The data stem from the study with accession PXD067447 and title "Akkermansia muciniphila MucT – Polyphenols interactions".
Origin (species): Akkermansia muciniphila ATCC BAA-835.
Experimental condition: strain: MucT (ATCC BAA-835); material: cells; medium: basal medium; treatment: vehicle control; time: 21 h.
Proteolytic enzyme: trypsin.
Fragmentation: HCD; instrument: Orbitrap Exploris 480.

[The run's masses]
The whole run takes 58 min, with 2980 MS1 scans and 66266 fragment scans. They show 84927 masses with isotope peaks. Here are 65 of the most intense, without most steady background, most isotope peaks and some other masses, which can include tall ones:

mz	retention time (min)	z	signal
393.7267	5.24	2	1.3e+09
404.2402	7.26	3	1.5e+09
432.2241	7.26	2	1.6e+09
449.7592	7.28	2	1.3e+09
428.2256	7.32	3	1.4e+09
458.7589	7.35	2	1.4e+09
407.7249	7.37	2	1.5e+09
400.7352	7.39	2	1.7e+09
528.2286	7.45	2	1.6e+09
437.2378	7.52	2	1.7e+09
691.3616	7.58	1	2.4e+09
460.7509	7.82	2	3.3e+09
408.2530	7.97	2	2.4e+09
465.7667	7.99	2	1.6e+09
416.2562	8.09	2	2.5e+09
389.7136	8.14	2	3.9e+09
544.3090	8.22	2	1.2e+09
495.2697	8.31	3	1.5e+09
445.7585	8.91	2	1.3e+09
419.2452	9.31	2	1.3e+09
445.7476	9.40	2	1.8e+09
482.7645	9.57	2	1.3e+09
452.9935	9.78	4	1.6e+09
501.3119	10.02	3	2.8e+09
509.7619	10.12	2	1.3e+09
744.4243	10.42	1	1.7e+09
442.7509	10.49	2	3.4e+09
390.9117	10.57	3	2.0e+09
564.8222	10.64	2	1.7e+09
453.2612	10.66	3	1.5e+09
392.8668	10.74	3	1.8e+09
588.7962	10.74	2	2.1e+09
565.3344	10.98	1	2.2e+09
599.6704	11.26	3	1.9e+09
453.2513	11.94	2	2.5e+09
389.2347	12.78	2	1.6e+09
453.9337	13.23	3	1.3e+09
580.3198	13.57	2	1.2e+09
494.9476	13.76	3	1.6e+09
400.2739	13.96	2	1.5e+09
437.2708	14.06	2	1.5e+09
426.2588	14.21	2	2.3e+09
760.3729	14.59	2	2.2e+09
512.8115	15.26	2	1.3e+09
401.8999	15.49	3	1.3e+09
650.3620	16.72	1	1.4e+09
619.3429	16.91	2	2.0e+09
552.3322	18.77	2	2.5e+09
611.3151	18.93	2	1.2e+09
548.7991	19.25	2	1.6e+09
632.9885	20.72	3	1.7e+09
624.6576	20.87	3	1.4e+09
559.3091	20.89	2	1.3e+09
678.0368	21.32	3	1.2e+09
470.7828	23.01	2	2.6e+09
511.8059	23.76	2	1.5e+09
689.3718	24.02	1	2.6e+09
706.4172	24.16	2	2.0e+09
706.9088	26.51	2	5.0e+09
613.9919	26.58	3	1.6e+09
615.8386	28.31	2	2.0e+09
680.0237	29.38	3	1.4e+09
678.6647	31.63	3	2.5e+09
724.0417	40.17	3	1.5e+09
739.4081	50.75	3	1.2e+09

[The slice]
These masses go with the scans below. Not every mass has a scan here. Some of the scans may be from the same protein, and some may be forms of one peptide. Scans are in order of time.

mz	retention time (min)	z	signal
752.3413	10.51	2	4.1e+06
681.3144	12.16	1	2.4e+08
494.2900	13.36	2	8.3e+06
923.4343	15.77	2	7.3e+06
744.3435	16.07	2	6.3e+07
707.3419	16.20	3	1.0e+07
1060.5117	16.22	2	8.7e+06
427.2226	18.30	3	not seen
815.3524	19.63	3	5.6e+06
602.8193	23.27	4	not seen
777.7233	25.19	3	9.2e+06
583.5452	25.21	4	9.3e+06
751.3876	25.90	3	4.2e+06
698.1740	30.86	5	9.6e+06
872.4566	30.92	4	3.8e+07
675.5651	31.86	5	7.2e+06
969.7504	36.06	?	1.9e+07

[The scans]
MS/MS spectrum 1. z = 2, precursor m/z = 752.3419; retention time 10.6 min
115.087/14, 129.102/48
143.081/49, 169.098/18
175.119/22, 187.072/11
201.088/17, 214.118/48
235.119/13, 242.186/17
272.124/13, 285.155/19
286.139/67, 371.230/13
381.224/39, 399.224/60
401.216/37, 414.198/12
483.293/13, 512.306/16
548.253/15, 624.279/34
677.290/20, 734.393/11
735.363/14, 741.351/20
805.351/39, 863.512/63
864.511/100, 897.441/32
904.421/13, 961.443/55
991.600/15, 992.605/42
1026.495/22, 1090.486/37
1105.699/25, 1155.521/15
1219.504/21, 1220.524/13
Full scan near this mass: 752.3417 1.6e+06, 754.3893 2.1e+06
Possible peptides:
1. AAAAEEGVQEM[+15.9949]PER 0.99
Peaks accounted for: 115.087 (a2); 143.081 (b2); 175.119 (y1); 214.118 (b3); 272.124 (int. AAE); 285.155 (b4); 286.139 (int. EGV); 401.216 (y3); 414.198 (b5); 548.253 (y4); 677.290 (y5); 741.351 (y6-CH4SO); 805.351 (y6); 897.441 (y8-CH4SO); 904.421 (y7); 961.443 (y8); 1090.486 (y9); 1155.521 (y10-CH4SO)

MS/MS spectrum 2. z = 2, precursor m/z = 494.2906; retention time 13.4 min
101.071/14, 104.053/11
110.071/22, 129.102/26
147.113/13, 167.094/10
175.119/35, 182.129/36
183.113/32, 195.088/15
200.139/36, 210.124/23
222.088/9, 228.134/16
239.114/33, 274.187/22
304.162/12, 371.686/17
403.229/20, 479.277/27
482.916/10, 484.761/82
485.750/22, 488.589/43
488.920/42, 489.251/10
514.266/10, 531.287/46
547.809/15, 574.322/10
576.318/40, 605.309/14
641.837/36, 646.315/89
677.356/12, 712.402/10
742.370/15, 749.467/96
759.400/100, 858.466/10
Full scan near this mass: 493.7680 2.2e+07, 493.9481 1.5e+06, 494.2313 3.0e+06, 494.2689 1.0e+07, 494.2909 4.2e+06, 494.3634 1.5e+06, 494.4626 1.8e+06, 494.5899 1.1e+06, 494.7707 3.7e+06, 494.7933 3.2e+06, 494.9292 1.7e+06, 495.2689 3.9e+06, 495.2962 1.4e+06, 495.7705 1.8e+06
Possible peptides:
1. THPALPPVR 0.90
Peaks accounted for: 110.071 (Imm-H); 175.119 (y1); 239.114 (b2); 274.187 (y2); 749.467 (y7)
Probable second peptide in the scan: QVIDQVER/2 at m/z 493.77, with 228.134 (b2); 304.162 (y2); 403.229 (y3); 531.287 (y4); 646.315 (y5); 759.400 (y6); 858.466 (y7)

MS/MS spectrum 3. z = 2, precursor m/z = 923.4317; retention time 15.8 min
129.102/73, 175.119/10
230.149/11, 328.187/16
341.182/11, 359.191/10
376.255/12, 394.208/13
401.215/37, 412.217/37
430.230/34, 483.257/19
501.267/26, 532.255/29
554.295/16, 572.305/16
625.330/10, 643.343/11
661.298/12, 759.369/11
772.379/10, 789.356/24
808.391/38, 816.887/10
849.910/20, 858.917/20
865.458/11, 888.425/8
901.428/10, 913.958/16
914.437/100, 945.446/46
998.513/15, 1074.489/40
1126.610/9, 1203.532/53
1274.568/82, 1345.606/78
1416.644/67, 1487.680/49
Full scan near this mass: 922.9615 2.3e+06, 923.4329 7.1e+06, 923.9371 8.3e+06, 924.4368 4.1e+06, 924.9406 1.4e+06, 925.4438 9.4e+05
Possible peptides:
1. ETKAAAAEEGVQEMPER 0.99
Peaks accounted for: 175.119 (y1); 230.149 (int. TK); 341.182 (b3-H2O); 359.191 (b3); 401.215 (y3); 412.217 (b4-H2O); 430.230 (b4); 483.257 (b5-H2O); 501.267 (b5); 532.255 (y4); 554.295 (b6-H2O); 572.305 (b6); 625.330 (b7-H2O); 643.343 (b7); 661.298 (y5); 772.379 (b8); 789.356 (y6); 808.391 (y15^2); 849.910 (y16-H2O^2); 858.917 (y16^2); 888.425 (y7); 901.428 (b9); 914.437 (precursor-H2O^2); 945.446 (y8); 1074.489 (y9); 1203.532 (y10); 1274.568 (y11); 1345.606 (y12); 1416.644 (y13); 1487.680 (y14)

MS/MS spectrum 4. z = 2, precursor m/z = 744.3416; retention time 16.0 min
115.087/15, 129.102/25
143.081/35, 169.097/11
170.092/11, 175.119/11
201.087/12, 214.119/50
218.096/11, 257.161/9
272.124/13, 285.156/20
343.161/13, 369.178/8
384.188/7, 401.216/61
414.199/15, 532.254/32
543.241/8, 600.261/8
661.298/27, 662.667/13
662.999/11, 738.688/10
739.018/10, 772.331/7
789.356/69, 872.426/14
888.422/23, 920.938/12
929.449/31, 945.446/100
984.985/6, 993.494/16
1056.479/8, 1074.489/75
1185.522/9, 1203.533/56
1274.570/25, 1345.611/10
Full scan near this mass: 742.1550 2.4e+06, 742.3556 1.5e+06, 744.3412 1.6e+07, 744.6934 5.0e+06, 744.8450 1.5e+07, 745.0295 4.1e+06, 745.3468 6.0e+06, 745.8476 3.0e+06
Relative to scan 1, this peptide measures about 16.00 Da lighter. The peaks in common include that scan's b2, b3, b4, b5, y1 and y3. Moved by the same mass: that scan's y4 to 532.254, y5 to 661.298, y6 to 789.356, y7 to 888.422, y8 to 945.446.
Possible peptides:
1. AAAAEEGVQEMPER 0.99
Peaks accounted for: 115.087 (a2); 143.081 (b2); 175.119 (y1); 201.087 (int. AE); 214.119 (b3); 257.161 (a4); 272.124 (int. AAE); 285.156 (b4); 343.161 (int. AAAE); 384.188 (y3-NH3); 401.216 (y3); 414.199 (b5); 532.254 (y4); 543.241 (b6); 600.261 (b7); 661.298 (y5); 772.331 (y6-NH3); 789.356 (y6); 888.422 (y7); 945.446 (y8); 1056.479 (y9-H2O); 1074.489 (y9); 1185.522 (y10-H2O); 1203.533 (y10); 1274.570 (y11); 1345.611 (y12)

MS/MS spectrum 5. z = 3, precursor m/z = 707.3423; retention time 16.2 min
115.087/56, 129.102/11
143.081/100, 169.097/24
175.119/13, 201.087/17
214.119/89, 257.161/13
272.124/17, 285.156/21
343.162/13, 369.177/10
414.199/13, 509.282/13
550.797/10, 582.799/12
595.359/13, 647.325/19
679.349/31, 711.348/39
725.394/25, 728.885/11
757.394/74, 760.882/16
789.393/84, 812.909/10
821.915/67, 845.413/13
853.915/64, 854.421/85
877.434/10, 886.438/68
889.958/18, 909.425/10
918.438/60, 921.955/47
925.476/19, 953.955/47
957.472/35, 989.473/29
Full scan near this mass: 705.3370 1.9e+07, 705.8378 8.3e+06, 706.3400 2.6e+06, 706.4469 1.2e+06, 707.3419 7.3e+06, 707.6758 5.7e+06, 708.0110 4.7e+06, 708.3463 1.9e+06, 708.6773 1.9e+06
Compared with scan 1, this peptide measures about 616.34 Da heavier. The peaks in common include that scan's b2, b3, b4, b5 and y1.
Possible peptides:
1. AAAAEEGVQEM[+15.9949]PERVM[+15.9949]TIR 0.99
Peaks accounted for: 115.087 (a2); 143.081 (b2); 175.119 (y1); 201.087 (int. AE); 214.119 (b3); 257.161 (a4); 272.124 (int. AAE); 285.156 (b4); 343.162 (int. AAAE); 414.199 (b5); 509.282 (y8^2); 550.797 (y9-CH4SO^2); 582.799 (y9^2); 647.325 (y10^2); 679.349 (y11-CH4SO^2); 711.348 (y11^2); 728.885 (y12-CH4SO^2); 757.394 (y13-CH4SO^2); 760.882 (y12^2); 789.393 (y13^2); 821.915 (y14-CH4SO^2); 853.915 (y14^2); 854.421 (y14^2 isotope); 886.438 (y15-CH4SO^2); 909.425 (y15-H2O^2); 918.438 (y15^2); 921.955 (y16-CH4SO^2); 953.955 (y16^2); 957.472 (y17-CH4SO^2); 989.473 (y17^2)

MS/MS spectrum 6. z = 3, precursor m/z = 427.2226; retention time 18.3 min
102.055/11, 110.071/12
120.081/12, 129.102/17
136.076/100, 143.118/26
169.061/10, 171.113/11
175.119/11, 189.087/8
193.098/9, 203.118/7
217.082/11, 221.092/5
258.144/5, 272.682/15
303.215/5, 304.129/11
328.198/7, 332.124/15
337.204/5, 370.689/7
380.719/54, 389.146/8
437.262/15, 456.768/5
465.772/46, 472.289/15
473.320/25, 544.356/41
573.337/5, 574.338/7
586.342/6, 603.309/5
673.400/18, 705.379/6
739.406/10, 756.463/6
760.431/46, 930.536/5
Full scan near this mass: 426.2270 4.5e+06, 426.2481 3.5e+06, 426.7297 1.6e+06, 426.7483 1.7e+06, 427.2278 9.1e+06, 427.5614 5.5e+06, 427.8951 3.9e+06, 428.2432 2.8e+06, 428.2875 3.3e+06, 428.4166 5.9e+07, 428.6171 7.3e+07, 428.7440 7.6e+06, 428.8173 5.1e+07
Possible peptides:
1. EGYGLSEAGIKR 0.90
Peaks accounted for: 102.055 (a1); 136.076 (Imm-Y); 143.118 (int. GL-CO); 169.061 (b2-H2O); 171.113 (int. GL); 175.119 (y1); 189.087 (int. SE-CO); 193.098 (int. GY-CO); 217.082 (int. SE); 221.092 (int. GY); 258.144 (int. GLS); 272.682 (y5^2); 303.215 (y2); 328.198 (y6-H2O^2); 332.124 (b3-H2O); 337.204 (y6^2); 380.719 (y7^2); 389.146 (b4-H2O); 437.262 (y8^2); 456.768 (y9-H2O^2); 465.772 (y9^2); 473.320 (y4); 544.356 (y5); 673.400 (y6); 760.431 (y7); 930.536 (y9)

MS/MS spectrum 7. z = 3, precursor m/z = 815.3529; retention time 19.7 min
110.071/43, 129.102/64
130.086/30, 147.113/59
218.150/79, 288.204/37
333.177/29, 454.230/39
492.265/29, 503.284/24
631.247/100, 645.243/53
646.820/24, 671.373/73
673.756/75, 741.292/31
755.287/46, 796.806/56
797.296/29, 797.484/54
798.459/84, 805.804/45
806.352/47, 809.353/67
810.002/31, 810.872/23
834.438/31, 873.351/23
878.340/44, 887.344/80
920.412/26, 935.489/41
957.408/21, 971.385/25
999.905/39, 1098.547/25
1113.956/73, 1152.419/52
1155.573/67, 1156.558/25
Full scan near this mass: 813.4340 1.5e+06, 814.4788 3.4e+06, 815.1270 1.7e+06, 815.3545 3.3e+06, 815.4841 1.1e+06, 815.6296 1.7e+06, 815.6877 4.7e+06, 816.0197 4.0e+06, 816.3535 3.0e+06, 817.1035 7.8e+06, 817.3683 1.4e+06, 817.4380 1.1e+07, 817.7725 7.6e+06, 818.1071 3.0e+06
Possible peptides:
1. M[+15.9949]RESAT[-18.0106]CSQCGHGYTYPAGLDAK 0.30
2. M[+15.9949]RE[-18.0106]SATCSQCGHGYTYPAGLDAK 0.20
3. M[+15.9949]RES[-18.0106]ATCSQCGHGYTYPAGLDAK 0.20
4. M[+15.9949]RESATCS[-18.0106]QCGHGYTYPAGLDAK 0.20
Peaks accounted for (top candidate): 110.071 (Imm-H); 129.102 (y1-H2O); 130.086 (y1-NH3); 147.113 (y1); 218.150 (y2); 333.177 (y3); 454.230 (int. PAGLD); 503.284 (y5); 645.243 (b12^2); 646.820 (y12^2); 671.373 (y7); 673.756 (b13^2); 755.287 (b14^2); 796.806 (b15-H2O^2); 797.296 (b15-NH3^2); 805.804 (b15^2); 809.353 (precursor-H2O^3); 834.438 (y8); 878.340 (b16-H2O^2); 887.344 (b16^2); 935.489 (y9); 971.385 (b18^2); 999.905 (b19^2); 1098.547 (y10); 1113.956 (b21^2); 1152.419 (b11); 1155.573 (y11)

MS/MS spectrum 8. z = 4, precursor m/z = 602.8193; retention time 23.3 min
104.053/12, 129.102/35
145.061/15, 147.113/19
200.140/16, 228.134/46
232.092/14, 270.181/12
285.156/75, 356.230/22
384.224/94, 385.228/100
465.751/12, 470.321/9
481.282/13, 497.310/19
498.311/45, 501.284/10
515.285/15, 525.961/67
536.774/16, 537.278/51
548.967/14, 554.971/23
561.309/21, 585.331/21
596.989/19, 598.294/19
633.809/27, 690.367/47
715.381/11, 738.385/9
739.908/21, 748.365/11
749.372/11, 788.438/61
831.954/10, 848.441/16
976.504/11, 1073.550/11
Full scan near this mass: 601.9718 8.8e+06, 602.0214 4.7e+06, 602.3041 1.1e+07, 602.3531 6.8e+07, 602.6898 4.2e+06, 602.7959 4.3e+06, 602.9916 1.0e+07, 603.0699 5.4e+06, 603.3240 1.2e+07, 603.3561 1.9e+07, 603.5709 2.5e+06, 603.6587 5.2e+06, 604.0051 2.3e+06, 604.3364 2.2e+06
Possible peptides:
1. RYHKPTFVIAFDESGVGKGSGR 0.90
Peaks accounted for: 228.134 (b5^3); 465.751 (b7^2); 515.285 (b8^2); 561.309 (y6); 585.331 (b4); 598.294 (y12^2); 633.809 (y13^2); 738.385 (b12^2); 976.504 (y19^2)

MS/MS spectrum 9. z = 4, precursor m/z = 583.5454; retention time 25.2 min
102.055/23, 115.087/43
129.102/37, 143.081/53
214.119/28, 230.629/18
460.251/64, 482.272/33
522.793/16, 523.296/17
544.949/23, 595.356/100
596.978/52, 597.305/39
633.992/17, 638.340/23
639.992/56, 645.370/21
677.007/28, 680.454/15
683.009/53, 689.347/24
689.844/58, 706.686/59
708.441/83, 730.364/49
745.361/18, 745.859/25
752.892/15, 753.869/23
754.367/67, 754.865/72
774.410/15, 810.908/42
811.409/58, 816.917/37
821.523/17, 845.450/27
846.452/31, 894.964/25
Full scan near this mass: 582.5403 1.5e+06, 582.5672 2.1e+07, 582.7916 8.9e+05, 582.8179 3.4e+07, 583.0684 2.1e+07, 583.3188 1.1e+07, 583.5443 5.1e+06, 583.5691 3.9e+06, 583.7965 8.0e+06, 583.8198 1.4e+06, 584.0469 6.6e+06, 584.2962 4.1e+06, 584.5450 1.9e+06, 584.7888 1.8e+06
Relative to scan 5, the neutral mass is about 211.15 Da heavier. Shared peaks include that scan's b2 and b3. Shifted by that mass, divided by the ion's charge: that scan's y10^2 to 752.892 (y12^2 here), y11^2 to 816.917 (y13^2 here), y13^2 to 894.964 (y15^2 here).
Possible peptides:
1. AAAAEEGVQEMPERVMTIRSR 0.90
Peaks accounted for: 102.055 (Imm-E); 115.087 (a2); 143.081 (b2); 214.119 (b3); 544.949 (y13^3); 596.978 (y15^3); 639.992 (y16^3); 683.009 (y17^3); 706.686 (y18^3); 730.364 (y19^3); 752.892 (y12^2); 816.917 (y13^2); 894.964 (y15^2)
Probable second peptide in the scan: PRDIIILECTEAKAEGKPTSR/4 at m/z 582.57, with 460.251 (y4); 482.272 (b4); 595.356 (b5); 645.370 (y6); 708.441 (b6); 774.410 (y7); 821.523 (b7); 845.450 (y8)

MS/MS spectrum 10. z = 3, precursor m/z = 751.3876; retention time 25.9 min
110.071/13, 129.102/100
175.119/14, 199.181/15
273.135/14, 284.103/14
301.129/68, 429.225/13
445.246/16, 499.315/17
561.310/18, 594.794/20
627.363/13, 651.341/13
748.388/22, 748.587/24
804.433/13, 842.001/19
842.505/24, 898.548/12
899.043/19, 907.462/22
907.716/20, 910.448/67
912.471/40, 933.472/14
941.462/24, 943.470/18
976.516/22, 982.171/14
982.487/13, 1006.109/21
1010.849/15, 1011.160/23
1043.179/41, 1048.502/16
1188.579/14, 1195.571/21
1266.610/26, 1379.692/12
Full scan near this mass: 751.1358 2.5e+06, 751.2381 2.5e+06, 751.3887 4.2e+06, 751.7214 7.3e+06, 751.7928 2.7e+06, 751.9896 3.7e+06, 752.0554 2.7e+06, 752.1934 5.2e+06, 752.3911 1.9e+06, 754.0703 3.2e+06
Against scan 8, the neutral mass is about 156.11 Da lighter. The peaks in common include that scan's y6 and y19^2. Shifted by that mass: that scan's b4 to 429.225 (b3 here).
Possible peptides:
1. YHKPTFVIAFDESGVGKGSGR 0.99
Peaks accounted for: 110.071 (Imm-H); 175.119 (y1); 273.135 (a2); 301.129 (b2); 429.225 (b3); 445.246 (int. PTFV); 561.310 (y6); 651.341 (b11-H2O^2); 804.433 (y9); 912.471 (y18^2); 933.472 (y10); 976.516 (y19^2); 1048.502 (y11); 1195.571 (y12); 1266.610 (y13); 1379.692 (y14)

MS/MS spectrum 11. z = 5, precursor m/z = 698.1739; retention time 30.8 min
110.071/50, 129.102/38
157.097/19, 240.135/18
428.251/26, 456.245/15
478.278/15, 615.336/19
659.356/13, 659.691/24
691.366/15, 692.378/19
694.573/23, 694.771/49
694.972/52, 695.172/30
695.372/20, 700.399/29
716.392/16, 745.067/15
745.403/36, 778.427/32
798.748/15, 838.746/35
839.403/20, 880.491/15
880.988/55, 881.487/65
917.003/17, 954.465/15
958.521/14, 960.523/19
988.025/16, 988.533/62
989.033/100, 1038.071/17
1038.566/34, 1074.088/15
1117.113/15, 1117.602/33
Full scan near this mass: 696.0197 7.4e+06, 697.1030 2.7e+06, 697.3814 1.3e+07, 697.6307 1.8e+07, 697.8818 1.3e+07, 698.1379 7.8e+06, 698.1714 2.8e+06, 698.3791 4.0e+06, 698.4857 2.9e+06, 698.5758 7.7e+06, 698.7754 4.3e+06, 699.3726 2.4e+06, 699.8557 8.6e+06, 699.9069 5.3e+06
Possible peptides:
1. HTGLKTLTEIAGIRPSDSVNHAGFLNAAHVGFR 0.60
Peaks accounted for: 110.071 (Imm-H); 478.278 (y4); 615.336 (y5); 659.691 (b19^3); 694.573 (precursor-H2O^5); 694.771 (precursor-NH3^5); 694.972 (precursor-NH3^5 isotope); 695.172 (precursor-NH3^5 2nd isotope); 695.372 (precursor-NH3^5 3rd isotope); 989.033 (b19^2)

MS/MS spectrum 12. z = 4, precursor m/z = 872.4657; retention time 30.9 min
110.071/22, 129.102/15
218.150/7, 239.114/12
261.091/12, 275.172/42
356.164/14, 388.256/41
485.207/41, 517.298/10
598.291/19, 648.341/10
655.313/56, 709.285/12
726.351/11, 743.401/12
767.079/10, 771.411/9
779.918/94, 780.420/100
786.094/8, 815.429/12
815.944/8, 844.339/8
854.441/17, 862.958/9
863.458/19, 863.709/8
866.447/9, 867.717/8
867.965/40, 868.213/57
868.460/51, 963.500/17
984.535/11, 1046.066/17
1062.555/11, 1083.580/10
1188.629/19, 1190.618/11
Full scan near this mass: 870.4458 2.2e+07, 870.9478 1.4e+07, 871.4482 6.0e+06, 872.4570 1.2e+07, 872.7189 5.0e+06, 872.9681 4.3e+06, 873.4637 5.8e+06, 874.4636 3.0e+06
Possible peptides:
1. HTGLKTLTEIAGIRPSDSVNHAGFLNAAHVGFR 0.60
Peaks accounted for: 110.071 (Imm-H); 239.114 (b2); 743.401 (b21^3); 767.079 (b22^3); 786.094 (b23^3); 867.965 (precursor-H2O^4); 868.213 (precursor-NH3^4); 868.460 (precursor-NH3^4 isotope); 984.535 (y9); 1046.066 (b20^2); 1083.580 (y31^3); 1188.629 (y11)

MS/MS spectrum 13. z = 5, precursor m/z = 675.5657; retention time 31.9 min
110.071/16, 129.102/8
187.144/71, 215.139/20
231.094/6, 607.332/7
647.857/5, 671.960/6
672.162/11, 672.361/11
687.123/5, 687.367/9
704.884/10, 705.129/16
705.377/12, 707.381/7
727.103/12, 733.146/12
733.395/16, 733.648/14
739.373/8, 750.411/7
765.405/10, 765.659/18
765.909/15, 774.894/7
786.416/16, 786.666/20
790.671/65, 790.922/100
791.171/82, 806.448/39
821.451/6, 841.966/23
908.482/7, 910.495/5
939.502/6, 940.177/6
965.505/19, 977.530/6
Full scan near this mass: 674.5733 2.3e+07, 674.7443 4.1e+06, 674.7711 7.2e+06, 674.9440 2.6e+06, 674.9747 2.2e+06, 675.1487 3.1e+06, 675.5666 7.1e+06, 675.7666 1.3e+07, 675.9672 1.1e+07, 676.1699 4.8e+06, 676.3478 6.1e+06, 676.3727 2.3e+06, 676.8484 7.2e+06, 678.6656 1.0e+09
Possible peptides:
1. TLTEIAGIRPSDSVNHAGFLNAAHVGFRIGPR 0.60
Peaks accounted for: 110.071 (Imm-H); 187.144 (a2); 215.139 (b2); 607.332 (y17^3); 647.857 (y12^2); 671.960 (precursor-H2O^5); 672.162 (precursor-NH3^5); 672.361 (precursor-NH3^5 isotope); 707.381 (y20^3); 806.448 (y15^2); 841.966 (y16^2); 910.495 (y17^2); 939.502 (y27^3)

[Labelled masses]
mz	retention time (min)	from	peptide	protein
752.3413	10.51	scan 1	AAAAEEGVQEM[+15.9949]PER	TonB-dependent receptor (B2UMW9)
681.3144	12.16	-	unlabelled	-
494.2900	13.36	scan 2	THPALPPVR	Uncharacterized protein (B2ULS3)
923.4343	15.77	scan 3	ETKAAAAEEGVQEMPER	TonB-dependent receptor (B2UMW9)
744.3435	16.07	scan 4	AAAAEEGVQEMPER	TonB-dependent receptor (B2UMW9)
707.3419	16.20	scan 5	AAAAEEGVQEM[+15.9949]PERVM[+15.9949]TIR	TonB-dependent receptor (B2UMW9)
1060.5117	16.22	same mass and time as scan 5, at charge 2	AAAAEEGVQEM[+15.9949]PERVM[+15.9949]TIR	TonB-dependent receptor (B2UMW9)
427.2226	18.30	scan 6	EGYGLSEAGIKR	Single-stranded-DNA-specific exonuclease RecJ (B2ULA8)
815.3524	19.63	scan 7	M[+15.9949]RESAT[-18.0106]CSQCGHGYTYPAGLDAK (site uncertain)	Uncharacterized protein (B2ULS3)
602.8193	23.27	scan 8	RYHKPTFVIAFDESGVGKGSGR	Single-stranded-DNA-specific exonuclease RecJ (B2ULA8)
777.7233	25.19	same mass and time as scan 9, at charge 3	AAAAEEGVQEMPERVMTIRSR	TonB-dependent receptor (B2UMW9)
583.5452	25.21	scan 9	AAAAEEGVQEMPERVMTIRSR	TonB-dependent receptor (B2UMW9)
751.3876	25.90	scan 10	YHKPTFVIAFDESGVGKGSGR	Single-stranded-DNA-specific exonuclease RecJ (B2ULA8)
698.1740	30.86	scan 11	HTGLKTLTEIAGIRPSDSVNHAGFLNAAHVGFR (uncertain)	Single-stranded-DNA-specific exonuclease RecJ (B2ULA8), if the peptide is right
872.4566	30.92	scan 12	HTGLKTLTEIAGIRPSDSVNHAGFLNAAHVGFR (uncertain)	Single-stranded-DNA-specific exonuclease RecJ (B2ULA8), if the peptide is right
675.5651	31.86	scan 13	TLTEIAGIRPSDSVNHAGFLNAAHVGFRIGPR (uncertain)	Single-stranded-DNA-specific exonuclease RecJ (B2ULA8), if the peptide is right
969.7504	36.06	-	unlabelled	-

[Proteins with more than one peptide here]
- Scans 1, 3, 4, 5 and 9: 4 peptides of TonB-dependent receptor (Amuc_0336, B2UMW9). These scans cover residues 37-60 of its 740 residues.
- Scans 2 and 7: 2 peptides of Uncharacterized protein (Amuc_0122, B2ULS3). These scans cover residues 1-23 and 61-69 of its 162 residues.
- Scans 6, 8 and 10: 3 peptides of Single-stranded-DNA-specific exonuclease RecJ (Amuc_0051, B2ULA8). These scans cover residues 121-132 and 386-407 of its 579 residues. Scans 11, 12 and 13 may belong here too.